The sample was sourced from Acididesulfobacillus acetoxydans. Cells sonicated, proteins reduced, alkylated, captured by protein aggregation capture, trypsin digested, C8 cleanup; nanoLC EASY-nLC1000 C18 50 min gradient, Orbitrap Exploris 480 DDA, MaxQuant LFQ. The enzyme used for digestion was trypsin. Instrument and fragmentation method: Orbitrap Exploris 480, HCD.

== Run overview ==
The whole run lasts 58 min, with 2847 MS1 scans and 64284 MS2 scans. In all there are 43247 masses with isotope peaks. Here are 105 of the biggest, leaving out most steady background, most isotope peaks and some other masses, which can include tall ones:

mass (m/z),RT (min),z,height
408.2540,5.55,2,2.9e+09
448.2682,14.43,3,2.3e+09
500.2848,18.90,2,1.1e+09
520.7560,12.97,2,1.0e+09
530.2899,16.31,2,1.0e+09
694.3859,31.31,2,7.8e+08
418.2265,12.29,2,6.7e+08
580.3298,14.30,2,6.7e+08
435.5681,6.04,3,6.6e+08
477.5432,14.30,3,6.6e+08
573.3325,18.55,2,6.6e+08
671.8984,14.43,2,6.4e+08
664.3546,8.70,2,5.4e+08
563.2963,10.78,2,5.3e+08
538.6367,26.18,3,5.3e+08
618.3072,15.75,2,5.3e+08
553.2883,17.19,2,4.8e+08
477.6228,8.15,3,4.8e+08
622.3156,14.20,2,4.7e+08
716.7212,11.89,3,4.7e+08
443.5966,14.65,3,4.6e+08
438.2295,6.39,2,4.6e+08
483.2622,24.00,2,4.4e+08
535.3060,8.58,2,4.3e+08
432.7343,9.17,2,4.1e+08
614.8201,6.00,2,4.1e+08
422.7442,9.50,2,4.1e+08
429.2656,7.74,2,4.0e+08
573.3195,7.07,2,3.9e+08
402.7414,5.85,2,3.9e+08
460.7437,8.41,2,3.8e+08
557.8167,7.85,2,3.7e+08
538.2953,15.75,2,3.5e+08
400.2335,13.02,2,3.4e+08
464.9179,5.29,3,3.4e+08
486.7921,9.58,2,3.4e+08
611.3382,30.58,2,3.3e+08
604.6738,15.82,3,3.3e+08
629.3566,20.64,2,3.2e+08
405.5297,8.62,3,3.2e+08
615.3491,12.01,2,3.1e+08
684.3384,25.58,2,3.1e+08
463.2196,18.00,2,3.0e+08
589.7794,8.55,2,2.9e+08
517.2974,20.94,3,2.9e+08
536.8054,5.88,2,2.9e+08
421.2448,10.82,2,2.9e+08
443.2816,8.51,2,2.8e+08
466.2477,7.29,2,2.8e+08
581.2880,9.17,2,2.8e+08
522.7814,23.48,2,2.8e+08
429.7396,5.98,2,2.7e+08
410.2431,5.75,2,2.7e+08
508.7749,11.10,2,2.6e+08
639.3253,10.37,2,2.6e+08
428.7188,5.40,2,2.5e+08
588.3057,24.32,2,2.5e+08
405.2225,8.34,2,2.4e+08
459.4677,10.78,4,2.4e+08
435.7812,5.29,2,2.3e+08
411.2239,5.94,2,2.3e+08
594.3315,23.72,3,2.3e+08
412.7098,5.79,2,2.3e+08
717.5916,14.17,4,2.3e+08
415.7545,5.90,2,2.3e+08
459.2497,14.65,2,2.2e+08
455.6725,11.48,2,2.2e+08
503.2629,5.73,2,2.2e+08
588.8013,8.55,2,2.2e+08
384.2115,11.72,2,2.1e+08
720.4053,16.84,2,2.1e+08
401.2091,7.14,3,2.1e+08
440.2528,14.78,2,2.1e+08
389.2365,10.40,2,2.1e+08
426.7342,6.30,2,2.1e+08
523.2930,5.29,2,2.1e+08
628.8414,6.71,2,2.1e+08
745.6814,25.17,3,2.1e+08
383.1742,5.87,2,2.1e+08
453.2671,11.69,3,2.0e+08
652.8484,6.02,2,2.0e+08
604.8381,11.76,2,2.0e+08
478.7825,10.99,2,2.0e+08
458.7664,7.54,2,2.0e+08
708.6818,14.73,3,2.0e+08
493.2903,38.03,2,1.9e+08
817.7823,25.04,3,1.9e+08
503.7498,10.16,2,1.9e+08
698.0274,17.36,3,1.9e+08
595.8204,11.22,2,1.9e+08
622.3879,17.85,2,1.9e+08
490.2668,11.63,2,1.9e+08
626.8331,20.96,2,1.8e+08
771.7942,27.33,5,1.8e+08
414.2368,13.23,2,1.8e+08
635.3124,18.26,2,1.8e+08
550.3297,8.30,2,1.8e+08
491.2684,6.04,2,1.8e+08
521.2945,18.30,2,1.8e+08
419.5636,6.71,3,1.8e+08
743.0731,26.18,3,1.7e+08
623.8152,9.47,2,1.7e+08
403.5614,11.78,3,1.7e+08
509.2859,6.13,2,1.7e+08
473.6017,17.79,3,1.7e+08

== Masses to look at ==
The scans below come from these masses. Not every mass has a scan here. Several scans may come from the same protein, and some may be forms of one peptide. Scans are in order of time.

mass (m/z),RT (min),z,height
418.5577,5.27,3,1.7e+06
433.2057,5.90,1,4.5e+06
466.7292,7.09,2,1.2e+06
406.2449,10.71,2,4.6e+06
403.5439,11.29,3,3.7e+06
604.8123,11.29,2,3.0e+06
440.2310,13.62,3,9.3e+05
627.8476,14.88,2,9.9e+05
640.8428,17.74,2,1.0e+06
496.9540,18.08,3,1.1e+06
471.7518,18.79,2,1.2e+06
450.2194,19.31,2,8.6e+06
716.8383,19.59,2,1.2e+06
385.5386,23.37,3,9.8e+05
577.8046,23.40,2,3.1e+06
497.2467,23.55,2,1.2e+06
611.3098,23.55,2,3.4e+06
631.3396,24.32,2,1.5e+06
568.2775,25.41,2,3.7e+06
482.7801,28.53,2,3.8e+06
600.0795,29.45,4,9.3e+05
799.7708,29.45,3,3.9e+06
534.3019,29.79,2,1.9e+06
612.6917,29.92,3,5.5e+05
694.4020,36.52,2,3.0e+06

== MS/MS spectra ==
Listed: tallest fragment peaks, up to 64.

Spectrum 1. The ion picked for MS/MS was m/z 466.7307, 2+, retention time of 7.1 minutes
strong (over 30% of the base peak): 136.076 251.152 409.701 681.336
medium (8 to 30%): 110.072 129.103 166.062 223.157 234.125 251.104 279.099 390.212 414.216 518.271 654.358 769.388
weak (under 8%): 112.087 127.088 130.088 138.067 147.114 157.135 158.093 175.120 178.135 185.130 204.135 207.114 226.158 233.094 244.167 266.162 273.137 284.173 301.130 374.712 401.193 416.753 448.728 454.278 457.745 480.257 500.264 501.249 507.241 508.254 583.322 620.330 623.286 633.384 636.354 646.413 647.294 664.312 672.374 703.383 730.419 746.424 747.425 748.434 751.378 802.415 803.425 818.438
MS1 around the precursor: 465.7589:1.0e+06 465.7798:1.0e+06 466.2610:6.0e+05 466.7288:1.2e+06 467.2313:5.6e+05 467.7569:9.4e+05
Candidate peptides:
1. YDAEGLHK | 99%
Protein: Patatin/Phospholipase A2-related protein (DEACI_1109, A0A8S0XAY1)
What each peak is:
136.076 → Y immonium
110.072 → H immonium
129.103 → y1-H2O
654.358 → y6
769.388 → y7
279.099 → b2
251.104 → a2
284.173 → y2
454.278 → y4
147.114 → y1
583.322 → y5
751.378 → y7-H2O
266.162 → y2-H2O
130.088 → y1-NH3
636.354 → y6-H2O

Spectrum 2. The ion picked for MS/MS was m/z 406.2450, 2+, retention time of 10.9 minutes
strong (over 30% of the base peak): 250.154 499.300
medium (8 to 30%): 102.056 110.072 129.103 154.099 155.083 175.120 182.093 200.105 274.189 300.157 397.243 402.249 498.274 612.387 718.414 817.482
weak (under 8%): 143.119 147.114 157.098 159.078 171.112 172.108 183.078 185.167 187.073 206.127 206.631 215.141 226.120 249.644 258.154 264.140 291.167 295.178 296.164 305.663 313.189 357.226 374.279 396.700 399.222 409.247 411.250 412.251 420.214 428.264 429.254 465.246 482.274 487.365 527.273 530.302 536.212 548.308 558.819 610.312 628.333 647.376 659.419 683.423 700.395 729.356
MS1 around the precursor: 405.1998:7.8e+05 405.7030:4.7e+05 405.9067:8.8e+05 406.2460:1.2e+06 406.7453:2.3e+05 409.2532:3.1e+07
Candidate peptides:
1. QALPGAVR | 99%
Protein: PUA domain protein (DEACI_1932, A0A8S0W341)
What each peak is:
499.300 → y5
250.154 → y5²⁺
612.387 → y6
397.243 → parent-H2O²⁺
182.093 → b2-H2O
175.120 → y1
402.249 → y4
155.083 → internal-PG
200.105 → b2
274.189 → y2
295.178 → b3-H2O
172.108 → a2
313.189 → b3
183.078 → b2-NH3
482.274 → y5-NH3
143.119 → internal-AV-CO
683.423 → y7
296.164 → b3-NH3
171.112 → internal-AV
226.120 → internal-PGA
Probable co-eluting peptide: VGEIVAVKEGSK (3+, m/z 405.91): y1 147.114, b2 157.098, y3 291.167, y4 420.214, y5 548.308, y6 647.376, y7 718.414, y8 817.482

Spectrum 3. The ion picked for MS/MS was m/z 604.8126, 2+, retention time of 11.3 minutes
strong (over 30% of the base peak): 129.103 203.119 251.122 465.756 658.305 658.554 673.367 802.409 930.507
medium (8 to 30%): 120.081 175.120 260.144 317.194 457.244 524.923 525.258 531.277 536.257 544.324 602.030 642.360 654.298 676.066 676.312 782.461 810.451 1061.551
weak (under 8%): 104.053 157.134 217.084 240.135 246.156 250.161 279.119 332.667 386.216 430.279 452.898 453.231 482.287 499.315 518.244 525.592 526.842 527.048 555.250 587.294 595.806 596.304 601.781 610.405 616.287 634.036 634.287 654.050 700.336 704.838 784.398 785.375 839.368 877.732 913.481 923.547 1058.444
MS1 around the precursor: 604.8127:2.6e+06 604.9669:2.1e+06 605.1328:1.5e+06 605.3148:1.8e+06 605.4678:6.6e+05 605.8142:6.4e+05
Candidate peptides:
1. FMKEENIAAR | 99%
Protein: Beta-lactamase domain-containing protein (DEACI_1881, A0A8S0W320)
What each peak is:
802.409 → y7
465.756 → y8²⁺
930.507 → y8
251.122 → a2
673.367 → y6
531.277 → y9²⁺
175.120 → y1
120.081 → F immonium
544.324 → y5
457.244 → y8-NH3²⁺
536.257 → b4
317.194 → y3
1061.551 → y9
260.144 → internal-MK
596.304 → parent-NH3²⁺
784.398 → y7-H2O
279.119 → b2
595.806 → parent-H2O²⁺
246.156 → y2
104.053 → M immonium
518.244 → b4-H2O
430.279 → y4
913.481 → y8-NH3
785.375 → y7-NH3

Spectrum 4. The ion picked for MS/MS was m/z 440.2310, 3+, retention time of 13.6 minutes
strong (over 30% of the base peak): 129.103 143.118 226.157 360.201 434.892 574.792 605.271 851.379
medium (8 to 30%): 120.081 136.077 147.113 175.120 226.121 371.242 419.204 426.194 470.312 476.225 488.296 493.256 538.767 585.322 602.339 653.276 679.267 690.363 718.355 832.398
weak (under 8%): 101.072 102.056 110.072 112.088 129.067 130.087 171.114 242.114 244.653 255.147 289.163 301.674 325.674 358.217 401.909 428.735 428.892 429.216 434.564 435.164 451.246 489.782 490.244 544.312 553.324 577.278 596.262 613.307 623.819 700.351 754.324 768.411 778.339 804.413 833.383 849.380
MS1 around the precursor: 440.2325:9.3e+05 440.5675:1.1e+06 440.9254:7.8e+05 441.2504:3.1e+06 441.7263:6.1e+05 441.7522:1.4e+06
Candidate peptides:
1. GIYERDDVPVR | 99%
Protein: PUA domain protein (DEACI_1932, A0A8S0W341)
What each peak is:
574.792 → y9²⁺
143.118 → a2
175.120 → y1
493.256 → y8²⁺
136.077 → Y immonium
371.242 → y3
470.312 → y4
102.056 → E immonium
849.380 → b7
428.735 → y7²⁺
171.114 → b2
112.088 → R-NH3 immonium

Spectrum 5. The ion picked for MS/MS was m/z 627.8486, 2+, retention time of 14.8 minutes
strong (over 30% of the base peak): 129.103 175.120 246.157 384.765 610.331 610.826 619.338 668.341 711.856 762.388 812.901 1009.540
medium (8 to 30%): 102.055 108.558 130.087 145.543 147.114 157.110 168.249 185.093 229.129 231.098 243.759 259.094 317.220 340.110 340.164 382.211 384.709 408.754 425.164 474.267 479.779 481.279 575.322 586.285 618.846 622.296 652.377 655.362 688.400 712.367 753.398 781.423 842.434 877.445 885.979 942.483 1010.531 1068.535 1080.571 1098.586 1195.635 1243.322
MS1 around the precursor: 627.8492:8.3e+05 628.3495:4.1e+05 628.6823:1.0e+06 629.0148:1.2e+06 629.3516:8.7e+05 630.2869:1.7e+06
Candidate peptides:
1. RGVPLEEVEAR | 99%
Protein: 50S ribosomal protein L30e-like (DEACI_0605, A0A8S0W6L9)
What each peak is:
619.338 → parent-NH3²⁺
1009.540 → b9
246.157 → y2
175.120 → y1
382.211 → b7-H2O²⁺
1098.586 → y10
474.267 → y4
781.423 → b7
942.483 → y8
1080.571 → b10
102.055 → E immonium
157.110 → y1-H2O
618.846 → parent-H2O²⁺
229.129 → y2-NH3
586.285 → y5-NH3
652.377 → b6

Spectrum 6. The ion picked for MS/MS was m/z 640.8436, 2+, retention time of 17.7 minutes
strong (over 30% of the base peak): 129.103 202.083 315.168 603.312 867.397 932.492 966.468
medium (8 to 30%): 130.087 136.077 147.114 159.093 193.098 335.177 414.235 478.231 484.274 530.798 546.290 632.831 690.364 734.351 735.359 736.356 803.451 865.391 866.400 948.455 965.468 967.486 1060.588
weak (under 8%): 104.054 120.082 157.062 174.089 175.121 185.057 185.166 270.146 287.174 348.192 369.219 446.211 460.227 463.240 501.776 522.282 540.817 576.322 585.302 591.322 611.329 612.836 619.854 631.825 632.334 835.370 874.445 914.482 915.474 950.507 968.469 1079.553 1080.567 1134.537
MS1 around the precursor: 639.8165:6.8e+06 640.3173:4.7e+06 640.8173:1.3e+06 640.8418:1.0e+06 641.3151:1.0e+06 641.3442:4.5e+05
Candidate peptides:
1. GYKEINLQGMK | 99%
Protein: PUA domain protein (DEACI_1932, A0A8S0W341)
What each peak is:
129.103 → y1-H2O
932.492 → y8
530.798 → y9²⁺
193.098 → a2
803.451 → y7
690.364 → y6
147.114 → y1
136.077 → Y immonium
335.177 → y3
478.231 → b4
1060.588 → y9
130.087 → y1-NH3
632.334 → parent-NH3²⁺
576.322 → y5
460.227 → b4-H2O
463.240 → y4
446.211 → y4-NH3
915.474 → y8-NH3
914.482 → y8-H2O
104.054 → M immonium
522.282 → y9-NH3²⁺
591.322 → b5

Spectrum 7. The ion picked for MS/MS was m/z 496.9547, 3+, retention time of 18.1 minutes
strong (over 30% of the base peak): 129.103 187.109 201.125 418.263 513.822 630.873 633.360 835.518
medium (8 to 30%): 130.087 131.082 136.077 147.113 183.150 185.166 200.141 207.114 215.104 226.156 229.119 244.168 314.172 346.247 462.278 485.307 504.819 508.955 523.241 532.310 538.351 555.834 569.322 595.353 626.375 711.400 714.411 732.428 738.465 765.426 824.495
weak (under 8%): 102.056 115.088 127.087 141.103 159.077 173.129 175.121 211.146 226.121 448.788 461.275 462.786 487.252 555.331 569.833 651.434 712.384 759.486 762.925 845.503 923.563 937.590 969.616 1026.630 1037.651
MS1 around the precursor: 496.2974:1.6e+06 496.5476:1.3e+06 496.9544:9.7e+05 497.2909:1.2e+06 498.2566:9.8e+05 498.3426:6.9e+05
Candidate peptides:
1. DIAYGPLKINKEK | 99%
Protein: Stage 0 sporulation protein A homolog (DEACI_3348, A0A8S0W9K8)
What each peak is:
201.125 → a2
129.103 → y1-H2O
630.873 → y11²⁺
513.822 → y9²⁺
595.353 → y10²⁺
229.119 → b2
147.113 → y1
136.077 → Y immonium
485.307 → y8²⁺
504.819 → y9-H2O²⁺
130.087 → y1-NH3
1026.630 → y9
102.056 → E immonium
759.486 → y6
969.616 → y8
Probable co-eluting peptide: DVVLKKEDPLLVTADKAK (4+, m/z 496.30): b2 215.104, b3 314.172, y3 346.247, y4 461.275, y5 532.310, y6 633.360, y7 732.428

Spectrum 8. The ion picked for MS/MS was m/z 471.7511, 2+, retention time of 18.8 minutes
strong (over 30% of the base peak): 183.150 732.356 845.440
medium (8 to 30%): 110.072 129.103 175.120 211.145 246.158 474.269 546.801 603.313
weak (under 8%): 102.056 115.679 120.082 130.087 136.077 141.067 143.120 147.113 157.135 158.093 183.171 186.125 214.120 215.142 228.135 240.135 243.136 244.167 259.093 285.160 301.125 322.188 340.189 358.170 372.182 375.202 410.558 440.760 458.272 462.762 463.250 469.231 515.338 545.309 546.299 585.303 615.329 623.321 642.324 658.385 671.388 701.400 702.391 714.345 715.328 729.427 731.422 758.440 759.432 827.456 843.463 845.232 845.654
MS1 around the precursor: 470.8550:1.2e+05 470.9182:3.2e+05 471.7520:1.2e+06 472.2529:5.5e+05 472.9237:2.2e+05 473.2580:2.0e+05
Relative to scan 5, the neutral mass is about 312.20 Da lighter. Shared peaks include that scan's y1, y2 and y4. Shifted by that mass: scan 5's b6 to 340.189 (b3 here), b7 to 469.231 (b4 here).
Candidate peptides:
1. PLEEVEAR | 99%
Protein: 50S ribosomal protein L30e-like (DEACI_0605, A0A8S0W6L9)
What each peak is:
732.356 → y6
845.440 → y7
183.150 → a2
603.313 → y5
211.145 → b2
246.158 → y2
474.269 → y4
175.120 → y1
714.345 → y6-H2O
375.202 → y3
469.231 → b4
340.189 → b3
585.303 → y5-H2O
243.136 → internal-LE
715.328 → y6-NH3
158.093 → y1-NH3
358.170 → y3-NH3
215.142 → internal-LE-CO
102.056 → E immonium
259.093 → internal-EE
372.182 → internal-LEE

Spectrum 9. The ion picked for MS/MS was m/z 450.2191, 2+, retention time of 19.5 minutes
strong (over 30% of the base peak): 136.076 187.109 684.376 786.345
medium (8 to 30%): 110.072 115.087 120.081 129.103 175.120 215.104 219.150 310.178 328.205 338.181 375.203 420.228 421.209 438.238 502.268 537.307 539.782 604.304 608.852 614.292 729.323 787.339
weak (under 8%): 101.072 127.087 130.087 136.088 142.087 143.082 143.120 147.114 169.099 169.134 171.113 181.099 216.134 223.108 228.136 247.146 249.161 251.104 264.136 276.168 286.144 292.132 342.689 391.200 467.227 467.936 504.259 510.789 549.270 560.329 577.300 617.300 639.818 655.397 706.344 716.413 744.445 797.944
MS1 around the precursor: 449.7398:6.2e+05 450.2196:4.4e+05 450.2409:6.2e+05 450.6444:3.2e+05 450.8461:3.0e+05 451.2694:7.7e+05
Candidate peptides:
1. LGDFEYR | 99%
Protein: Beta-lactamase domain-containing protein (DEACI_1881, A0A8S0W320)
What each peak is:
136.076 → Y immonium
786.345 → y6
120.081 → F immonium
729.323 → y5
614.292 → y4
175.120 → y1
338.181 → y2
467.227 → y3
171.113 → b2
286.144 → b3
143.120 → a2

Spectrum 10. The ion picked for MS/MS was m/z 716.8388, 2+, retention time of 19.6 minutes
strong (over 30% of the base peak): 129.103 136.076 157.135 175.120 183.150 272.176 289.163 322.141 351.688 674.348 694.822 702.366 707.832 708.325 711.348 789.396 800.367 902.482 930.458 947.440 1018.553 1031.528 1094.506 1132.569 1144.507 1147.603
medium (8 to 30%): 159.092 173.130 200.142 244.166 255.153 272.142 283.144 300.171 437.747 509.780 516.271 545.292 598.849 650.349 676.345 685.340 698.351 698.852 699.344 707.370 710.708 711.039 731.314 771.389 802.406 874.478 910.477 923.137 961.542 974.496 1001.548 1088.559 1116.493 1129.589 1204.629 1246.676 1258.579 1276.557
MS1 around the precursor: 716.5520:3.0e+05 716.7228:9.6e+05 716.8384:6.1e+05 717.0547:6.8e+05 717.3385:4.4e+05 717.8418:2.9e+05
Candidate peptides:
1. TGYFFDQRENR | 90%
Protein: PUA domain protein (DEACI_1932, A0A8S0W341)
What each peak is:
351.688 → y5²⁺
708.325 → parent-NH3²⁺
136.076 → Y immonium
289.163 → y2
702.366 → y5
175.120 → y1
707.832 → parent-H2O²⁺
322.141 → b3
800.367 → y6-NH3
947.440 → y7-NH3
1144.507 → b9
1094.506 → y8-NH3
685.340 → y5-NH3
731.314 → b6
Probable co-eluting peptide: VTKEETTIVEGSGQTAEIKK (3+, m/z 716.72): b8 902.482, y9 961.542, y10 1018.553, y11 1147.603, y12 1246.676

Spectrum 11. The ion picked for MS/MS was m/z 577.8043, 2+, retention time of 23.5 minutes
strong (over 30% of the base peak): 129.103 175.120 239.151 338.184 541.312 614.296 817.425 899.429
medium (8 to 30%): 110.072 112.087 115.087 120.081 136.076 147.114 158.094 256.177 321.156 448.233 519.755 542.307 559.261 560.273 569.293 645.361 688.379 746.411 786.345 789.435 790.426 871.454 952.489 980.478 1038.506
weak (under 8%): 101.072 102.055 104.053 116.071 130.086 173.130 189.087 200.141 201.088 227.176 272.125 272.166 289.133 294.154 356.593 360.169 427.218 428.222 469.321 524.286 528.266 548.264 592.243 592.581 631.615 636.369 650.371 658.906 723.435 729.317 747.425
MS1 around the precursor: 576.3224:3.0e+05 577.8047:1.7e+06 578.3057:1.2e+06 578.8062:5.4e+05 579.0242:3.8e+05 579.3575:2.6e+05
Against scan 9, this peptide measures about 255.17 Da heavier. Shared peaks include scan 9's y1, y2, y4, y5 and y6. Moved by the same mass: scan 9's b3 to 541.312 (b5 here).
Candidate peptides:
1. VRLGDFEYR | 99%
Protein: Beta-lactamase domain-containing protein (DEACI_1881, A0A8S0W320)
What each peak is:
817.425 → b7
338.184 → y2
541.312 → b5
614.296 → y4
899.429 → y7
175.120 → y1
239.151 → b2-NH3
786.345 → y6
136.076 → Y immonium
158.094 → y1-NH3
688.379 → b6
569.293 → parent-NH3²⁺
952.489 → a8
321.156 → y2-NH3
1038.506 → y8-NH3
120.081 → F immonium
980.478 → b8
256.177 → b2
519.755 → y8-NH3²⁺
112.087 → R-NH3 immonium
528.266 → y8²⁺
729.317 → y5
102.055 → E immonium
524.286 → b5-NH3

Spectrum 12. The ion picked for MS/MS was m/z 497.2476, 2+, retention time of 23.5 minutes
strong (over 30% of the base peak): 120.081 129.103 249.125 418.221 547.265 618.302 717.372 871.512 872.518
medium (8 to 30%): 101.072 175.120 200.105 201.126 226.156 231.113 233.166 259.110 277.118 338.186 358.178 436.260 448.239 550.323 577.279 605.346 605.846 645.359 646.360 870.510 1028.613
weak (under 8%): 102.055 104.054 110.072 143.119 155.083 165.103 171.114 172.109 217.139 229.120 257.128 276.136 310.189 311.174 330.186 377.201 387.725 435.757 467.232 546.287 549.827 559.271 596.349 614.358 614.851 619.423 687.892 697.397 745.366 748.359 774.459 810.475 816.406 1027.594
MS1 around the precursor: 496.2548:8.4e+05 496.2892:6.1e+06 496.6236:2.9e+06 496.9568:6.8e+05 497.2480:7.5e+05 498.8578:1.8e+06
Candidate peptides:
1. EFVAEGWR | 99%
Protein: 50S ribosomal protein L30e-like (DEACI_0605, A0A8S0W6L9)
What each peak is:
618.302 → y5
120.081 → F immonium
717.372 → y6
249.125 → a2
418.221 → y3
547.265 → y4
175.120 → y1
277.118 → b2
358.178 → b3-H2O
259.110 → b2-H2O
102.055 → a1
171.114 → internal-VA
143.119 → internal-VA-CO

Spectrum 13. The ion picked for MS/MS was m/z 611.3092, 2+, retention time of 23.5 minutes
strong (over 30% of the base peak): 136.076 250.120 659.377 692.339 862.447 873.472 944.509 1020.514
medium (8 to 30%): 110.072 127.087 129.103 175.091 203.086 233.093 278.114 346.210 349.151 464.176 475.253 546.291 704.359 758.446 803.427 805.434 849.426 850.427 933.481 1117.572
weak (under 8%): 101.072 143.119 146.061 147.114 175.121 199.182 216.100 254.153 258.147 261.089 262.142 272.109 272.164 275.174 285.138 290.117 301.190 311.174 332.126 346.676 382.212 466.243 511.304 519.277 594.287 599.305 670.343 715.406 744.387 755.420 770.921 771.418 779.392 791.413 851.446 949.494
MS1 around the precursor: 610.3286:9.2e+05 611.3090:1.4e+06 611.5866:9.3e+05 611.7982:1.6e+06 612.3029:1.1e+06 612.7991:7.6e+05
Candidate peptides:
1. NYADVLAEAQK | 99%
Protein: Homoserine dehydrogenase (DEACI_0775, A0A8S0WYT0)
What each peak is:
250.120 → a2
944.509 → y9
873.472 → y8
136.076 → Y immonium
659.377 → y6
278.114 → b2
546.291 → y5
129.103 → y1-H2O
346.210 → y3
758.446 → y7
475.253 → y4
349.151 → b3
464.176 → b4
147.114 → y1
258.147 → y2-NH3
261.089 → b2-NH3
275.174 → y2
332.126 → b3-NH3
101.072 → Q immonium
Probable co-eluting peptide: LLFHPQTGKLYGGQVVGQTGVDK (4+, m/z 611.34): y2 262.142, b4 511.304, y5 519.277, y7 704.359, y8 803.427

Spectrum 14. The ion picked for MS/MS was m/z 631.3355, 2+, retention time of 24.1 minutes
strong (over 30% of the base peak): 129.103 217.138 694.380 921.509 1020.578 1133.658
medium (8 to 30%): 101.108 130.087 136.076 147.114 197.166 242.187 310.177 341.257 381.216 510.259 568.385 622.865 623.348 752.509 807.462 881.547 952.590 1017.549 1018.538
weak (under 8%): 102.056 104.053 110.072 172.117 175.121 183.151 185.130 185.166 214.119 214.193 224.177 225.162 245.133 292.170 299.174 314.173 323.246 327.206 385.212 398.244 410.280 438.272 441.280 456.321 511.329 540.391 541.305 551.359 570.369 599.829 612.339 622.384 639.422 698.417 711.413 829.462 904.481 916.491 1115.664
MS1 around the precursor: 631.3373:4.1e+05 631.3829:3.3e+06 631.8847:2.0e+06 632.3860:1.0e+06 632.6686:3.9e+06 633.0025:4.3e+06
Candidate peptides:
1. MITSMQNPLVK | 90%
Protein: 50S ribosomal protein L30e-like (DEACI_0605, A0A8S0W6L9)
What each peak is:
129.103 → y1-H2O
217.138 → a2
147.114 → y1
1017.549 → y9
130.087 → y1-NH3
101.108 → K immonium
456.321 → y4
916.491 → y8
104.053 → M immonium
829.462 → y7
245.133 → b2
698.417 → y6
570.369 → y5
Probable co-eluting peptide: KLVNIAIEAYK (2+, m/z 631.38): b2 242.187, y2 310.177, b3 341.257, y3 381.216, y4 510.259, b5 568.385, b6 639.422, y6 694.380, b7 752.509, y7 807.462, b8 881.547, y8 921.509, b9 952.590, y9 1020.578, y10 1133.658

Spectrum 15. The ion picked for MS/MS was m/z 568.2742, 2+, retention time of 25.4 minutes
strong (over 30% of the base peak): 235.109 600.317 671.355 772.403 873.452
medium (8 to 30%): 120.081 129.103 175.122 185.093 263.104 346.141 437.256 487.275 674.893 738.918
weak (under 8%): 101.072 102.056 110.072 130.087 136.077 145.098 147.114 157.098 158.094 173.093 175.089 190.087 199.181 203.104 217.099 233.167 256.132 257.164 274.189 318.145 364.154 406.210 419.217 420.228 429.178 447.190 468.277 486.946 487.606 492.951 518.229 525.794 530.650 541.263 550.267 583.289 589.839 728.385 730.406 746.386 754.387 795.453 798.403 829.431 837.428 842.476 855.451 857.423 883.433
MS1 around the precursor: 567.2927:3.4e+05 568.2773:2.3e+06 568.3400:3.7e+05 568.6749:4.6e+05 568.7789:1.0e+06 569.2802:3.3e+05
Candidate peptides:
1. DFTTAYYVR | 90%
Protein: Homoserine dehydrogenase (DEACI_0775, A0A8S0WYT0)
What each peak is:
235.109 → a2
873.452 → y7
772.403 → y6
671.355 → y5
600.317 → y4
263.104 → b2
120.081 → F immonium
437.256 → y3
175.122 → y1
346.141 → b3-H2O
185.093 → internal-TT-H2O
136.077 → Y immonium
364.154 → b3
447.190 → b4-H2O
203.104 → internal-TT
583.289 → y4-NH3
420.228 → y3-NH3
145.098 → internal-TA-CO
274.189 → y2
754.387 → y6-H2O
257.164 → y2-NH3
518.229 → b5-H2O
173.093 → internal-TA
158.094 → y1-NH3

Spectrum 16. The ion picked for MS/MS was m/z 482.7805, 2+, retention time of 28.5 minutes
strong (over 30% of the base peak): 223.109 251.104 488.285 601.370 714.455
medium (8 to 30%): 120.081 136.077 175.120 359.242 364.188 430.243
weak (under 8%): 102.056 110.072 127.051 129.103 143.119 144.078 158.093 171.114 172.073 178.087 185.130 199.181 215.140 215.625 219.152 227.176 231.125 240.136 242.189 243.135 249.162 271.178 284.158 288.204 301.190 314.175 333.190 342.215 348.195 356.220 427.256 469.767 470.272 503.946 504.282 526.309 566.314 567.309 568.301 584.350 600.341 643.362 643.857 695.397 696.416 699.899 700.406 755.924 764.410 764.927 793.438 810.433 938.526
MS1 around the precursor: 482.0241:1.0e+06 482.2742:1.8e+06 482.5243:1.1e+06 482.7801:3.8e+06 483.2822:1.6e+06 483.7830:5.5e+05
Candidate peptides:
1. SYILEALR | 99%
Protein: Homoserine dehydrogenase (DEACI_0775, A0A8S0WYT0)
What each peak is:
223.109 → a2
601.370 → y5
714.455 → y6
251.104 → b2
488.285 → y4
359.242 → y3
175.120 → y1
136.077 → Y immonium
364.188 → b3
199.181 → internal-IL-CO
215.140 → internal-LE-CO
243.135 → internal-LE
227.176 → internal-IL
470.272 → y4-H2O
271.178 → y2-NH3
288.204 → y2
427.256 → internal-ILEA
342.215 → y3-NH3
314.175 → internal-LEA
356.220 → internal-ILE
102.056 → E immonium
158.093 → y1-NH3
185.130 → internal-AL
301.190 → y5²⁺
Probable co-eluting peptide: NGLLELSFLKDKHPSAR (4+, m/z 482.02): b2 172.073, y3 333.190, y4 430.243, y6 695.397, y8 938.526

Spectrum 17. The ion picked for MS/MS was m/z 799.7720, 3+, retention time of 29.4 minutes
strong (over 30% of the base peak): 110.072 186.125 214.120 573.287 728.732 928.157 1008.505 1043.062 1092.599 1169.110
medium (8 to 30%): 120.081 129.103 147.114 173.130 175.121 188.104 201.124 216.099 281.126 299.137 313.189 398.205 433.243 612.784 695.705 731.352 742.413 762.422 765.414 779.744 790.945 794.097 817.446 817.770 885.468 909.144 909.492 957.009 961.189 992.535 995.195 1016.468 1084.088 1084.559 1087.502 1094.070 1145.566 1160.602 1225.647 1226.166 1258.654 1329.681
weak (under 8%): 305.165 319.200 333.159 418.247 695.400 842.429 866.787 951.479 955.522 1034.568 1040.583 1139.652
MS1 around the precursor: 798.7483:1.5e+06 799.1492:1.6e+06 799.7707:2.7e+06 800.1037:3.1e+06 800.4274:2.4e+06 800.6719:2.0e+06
Candidate peptides:
1. NVVTANKDLLALHGEELFNTAK | 99%
Protein: Homoserine dehydrogenase (DEACI_0775, A0A8S0WYT0)
What each peak is:
186.125 → a2
214.120 → b2
1043.062 → y19²⁺
1008.505 → y9
1092.599 → y20²⁺
110.072 → H immonium
573.287 → y10²⁺
728.732 → y20³⁺
216.099 → internal-NT
1145.566 → y10
313.189 → b3
129.103 → y1-H2O
992.535 → y18²⁺
909.492 → b17²⁺
794.097 → parent-NH3³⁺
957.009 → y17²⁺
1329.681 → y12
120.081 → F immonium
147.114 → y1
1084.088 → y20-NH3²⁺
188.104 → internal-NT-CO
1258.654 → y11
695.705 → y19³⁺
201.124 → y2-NH3
433.243 → y4
1139.652 → b11
842.429 → b8
695.400 → b13²⁺
319.200 → y3
955.522 → b9
951.479 → y8

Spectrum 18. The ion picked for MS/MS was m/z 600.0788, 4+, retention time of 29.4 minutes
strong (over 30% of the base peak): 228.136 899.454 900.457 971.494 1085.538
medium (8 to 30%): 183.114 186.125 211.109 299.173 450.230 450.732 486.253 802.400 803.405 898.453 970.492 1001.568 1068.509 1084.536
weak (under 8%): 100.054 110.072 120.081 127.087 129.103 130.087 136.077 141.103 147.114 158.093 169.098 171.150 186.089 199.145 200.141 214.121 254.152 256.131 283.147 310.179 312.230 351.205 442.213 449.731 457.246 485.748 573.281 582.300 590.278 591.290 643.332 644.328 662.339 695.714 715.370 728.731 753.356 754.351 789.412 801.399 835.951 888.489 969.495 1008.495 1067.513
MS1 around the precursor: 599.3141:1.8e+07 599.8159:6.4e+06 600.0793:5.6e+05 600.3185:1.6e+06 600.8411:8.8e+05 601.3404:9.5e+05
The same neutral mass as scan 17, at another charge and at about the same time. Shared peaks include that scan's b2, y1, y9, y10²⁺, y19³⁺ and y20³⁺.
Candidate peptides:
1. NVVTANKDLLALHGEELFNTAK | 90%
Protein: Homoserine dehydrogenase (DEACI_0775, A0A8S0WYT0)
What each peak is:
186.125 → a2
147.114 → y1
200.141 → y2-H2O
129.103 → y1-H2O
695.714 → y19³⁺
573.281 → y10²⁺
728.731 → y20³⁺
1008.495 → y9
110.072 → H immonium
214.121 → b2
582.300 → b6-NH3
835.951 → y15²⁺
120.081 → F immonium
130.087 → y1-NH3
Probable co-eluting peptide: INAPSAWFYK (2+, m/z 598.81): b2 228.136, b3 299.173, y2 310.179, y3 457.246, y4 643.332, y6 801.399, y7 898.453, y8 969.495

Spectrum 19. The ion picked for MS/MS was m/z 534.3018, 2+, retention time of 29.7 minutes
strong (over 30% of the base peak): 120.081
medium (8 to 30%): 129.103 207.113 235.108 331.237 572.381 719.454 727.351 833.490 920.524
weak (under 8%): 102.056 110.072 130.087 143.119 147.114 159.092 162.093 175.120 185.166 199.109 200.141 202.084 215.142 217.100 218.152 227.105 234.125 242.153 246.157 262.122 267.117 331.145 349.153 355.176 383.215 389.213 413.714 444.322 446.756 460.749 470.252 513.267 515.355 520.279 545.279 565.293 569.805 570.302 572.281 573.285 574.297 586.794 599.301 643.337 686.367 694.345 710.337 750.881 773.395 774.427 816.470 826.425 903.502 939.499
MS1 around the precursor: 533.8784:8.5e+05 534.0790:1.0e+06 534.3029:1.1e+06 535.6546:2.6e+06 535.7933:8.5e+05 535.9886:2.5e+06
Candidate peptides:
1. FSNFGALLAK | 99%
Protein: Phosphate acetyltransferase (DEACI_0618, A0A8S0WEB2)
What each peak is:
120.081 → F immonium
207.113 → a2
920.524 → y9
572.381 → y6
833.490 → y8
719.454 → y7
129.103 → y1-H2O
235.108 → b2
331.237 → y3
147.114 → y1
218.152 → y2
903.502 → y9-NH3
349.153 → b3
234.125 → internal-NF-CO
816.470 → y8-NH3
444.322 → y4
515.355 → y5
130.087 → y1-NH3
200.141 → y2-H2O
202.084 → internal-SN
217.100 → b2-H2O
262.122 → internal-NF
331.145 → b3-H2O
Probable co-eluting peptide: IGAGHLHPHFAFVDPELVQESHAR (5+, m/z 533.68): y1 175.120, b3 242.153, y2 246.157, y3 383.215, y4 470.252, y6 727.351, y7 826.425

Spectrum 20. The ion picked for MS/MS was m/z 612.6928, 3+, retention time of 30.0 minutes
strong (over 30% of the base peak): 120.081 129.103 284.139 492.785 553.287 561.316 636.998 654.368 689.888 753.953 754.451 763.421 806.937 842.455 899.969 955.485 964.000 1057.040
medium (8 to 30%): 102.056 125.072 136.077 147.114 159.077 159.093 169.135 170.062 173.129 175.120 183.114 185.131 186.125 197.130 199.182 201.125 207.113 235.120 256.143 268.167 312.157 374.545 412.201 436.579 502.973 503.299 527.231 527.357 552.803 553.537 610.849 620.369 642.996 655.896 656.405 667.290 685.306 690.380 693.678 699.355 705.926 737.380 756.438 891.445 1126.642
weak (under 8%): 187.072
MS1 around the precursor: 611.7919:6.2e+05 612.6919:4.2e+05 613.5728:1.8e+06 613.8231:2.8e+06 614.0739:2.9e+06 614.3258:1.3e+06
Candidate peptides:
1. LSEPVALDDAGKIPGLIK | 90%
Protein: Patatin/Phospholipase A2-related protein (DEACI_1109, A0A8S0XAY1)
What each peak is:
129.103 → y1-H2O
754.451 → y15²⁺ 13C
753.953 → y15²⁺
527.357 → y5
102.056 → E immonium
655.896 → y13²⁺
201.125 → b2
147.114 → y1
502.973 → y15³⁺
183.114 → b2-H2O
1126.642 → y11
173.129 → a2
620.369 → y12²⁺
312.157 → b3-H2O

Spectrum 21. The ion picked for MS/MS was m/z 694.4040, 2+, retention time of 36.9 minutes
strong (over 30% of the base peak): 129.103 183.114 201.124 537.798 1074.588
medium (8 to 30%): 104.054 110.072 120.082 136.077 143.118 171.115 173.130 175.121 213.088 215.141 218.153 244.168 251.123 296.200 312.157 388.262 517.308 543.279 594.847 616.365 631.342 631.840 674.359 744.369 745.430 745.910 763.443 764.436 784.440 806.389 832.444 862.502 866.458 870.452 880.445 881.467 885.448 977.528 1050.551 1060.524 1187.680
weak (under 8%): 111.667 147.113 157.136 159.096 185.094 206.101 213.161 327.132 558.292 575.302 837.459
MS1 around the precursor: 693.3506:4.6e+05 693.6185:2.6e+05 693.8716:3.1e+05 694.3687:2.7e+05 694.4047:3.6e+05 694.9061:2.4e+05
Candidate peptides:
1. VTLPDVFVEGIAK | 99%
Protein: Homoserine dehydrogenase (DEACI_0775, A0A8S0WYT0)
What each peak is:
1074.588 → y10
129.103 → y1-H2O
537.798 → y10²⁺
201.124 → b2
183.114 → b2-H2O
763.443 → y7
296.200 → b3-H2O
120.082 → F immonium
213.088 → internal-PD
745.430 → y7-H2O
977.528 → y9
173.130 → a2
862.502 → y8
616.365 → y6
218.153 → y2
388.262 → y4
1187.680 → y11
517.308 → y5
143.118 → internal-GI-CO
215.141 → internal-TL
312.157 → internal-PDV
171.115 → internal-GI
147.113 → y1
185.094 → internal-PD-CO
558.292 → internal-PDVFV

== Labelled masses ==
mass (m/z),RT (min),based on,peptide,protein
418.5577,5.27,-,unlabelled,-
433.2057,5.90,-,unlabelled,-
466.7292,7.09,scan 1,YDAEGLHK,Patatin/Phospholipase A2-related protein (A0A8S0XAY1)
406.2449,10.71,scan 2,QALPGAVR,PUA domain protein (A0A8S0W341)
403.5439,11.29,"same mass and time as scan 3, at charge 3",FMKEENIAAR,Beta-lactamase domain-containing protein (A0A8S0W320)
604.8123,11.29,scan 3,FMKEENIAAR,Beta-lactamase domain-containing protein (A0A8S0W320)
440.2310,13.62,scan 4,GIYERDDVPVR,PUA domain protein (A0A8S0W341)
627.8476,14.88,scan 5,RGVPLEEVEAR,50S ribosomal protein L30e-like (A0A8S0W6L9)
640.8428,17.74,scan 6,GYKEINLQGMK,PUA domain protein (A0A8S0W341)
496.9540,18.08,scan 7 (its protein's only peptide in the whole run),DIAYGPLKINKEK,Stage 0 sporulation protein A homolog (A0A8S0W9K8) (rests on one peptide)
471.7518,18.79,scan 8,PLEEVEAR,50S ribosomal protein L30e-like (A0A8S0W6L9)
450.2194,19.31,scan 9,LGDFEYR,Beta-lactamase domain-containing protein (A0A8S0W320)
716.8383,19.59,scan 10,TGYFFDQRENR,PUA domain protein (A0A8S0W341)
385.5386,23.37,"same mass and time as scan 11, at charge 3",VRLGDFEYR,Beta-lactamase domain-containing protein (A0A8S0W320)
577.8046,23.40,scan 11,VRLGDFEYR,Beta-lactamase domain-containing protein (A0A8S0W320)
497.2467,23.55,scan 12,EFVAEGWR,50S ribosomal protein L30e-like (A0A8S0W6L9)
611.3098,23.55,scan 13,NYADVLAEAQK,Homoserine dehydrogenase (A0A8S0WYT0)
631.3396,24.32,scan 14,MITSMQNPLVK,50S ribosomal protein L30e-like (A0A8S0W6L9)
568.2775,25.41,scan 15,DFTTAYYVR,Homoserine dehydrogenase (A0A8S0WYT0)
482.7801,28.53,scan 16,SYILEALR,Homoserine dehydrogenase (A0A8S0WYT0)
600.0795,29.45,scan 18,NVVTANKDLLALHGEELFNTAK,Homoserine dehydrogenase (A0A8S0WYT0)
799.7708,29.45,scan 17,NVVTANKDLLALHGEELFNTAK,Homoserine dehydrogenase (A0A8S0WYT0)
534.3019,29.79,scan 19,FSNFGALLAK,Phosphate acetyltransferase (A0A8S0WEB2)
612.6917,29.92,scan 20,LSEPVALDDAGKIPGLIK,Patatin/Phospholipase A2-related protein (A0A8S0XAY1)
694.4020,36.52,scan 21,VTLPDVFVEGIAK,Homoserine dehydrogenase (A0A8S0WYT0)

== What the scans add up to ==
- Scans 1 and 20: 2 peptides of Patatin/Phospholipase A2-related protein (DEACI_1109, A0A8S0XAY1). These scans cover residues 86-93 and 263-280 of its 300 residues.
- Scans 2, 4, 6 and 10: 4 peptides of PUA domain protein (DEACI_1932, A0A8S0W341). These scans cover residues 150-160, 199-209 and 335-353 of its 425 residues.
- Scans 3, 9 and 11: 3 peptides of Beta-lactamase domain-containing protein (DEACI_1881, A0A8S0W320). These scans cover residues 53-62 and 159-167 of its 323 residues.
- Scans 5, 8, 12 and 14: 4 peptides of 50S ribosomal protein L30e-like (DEACI_0605, A0A8S0W6L9). These scans cover residues 1-11, 27-34 and 70-80 of its 265 residues.
- Scans 13, 15, 16, 17, 18 and 21: 5 peptides of Homoserine dehydrogenase (DEACI_0775, A0A8S0WYT0). These scans cover residues 87-94, 98-119, 174-184, 217-229 and 344-352 of its 429 residues.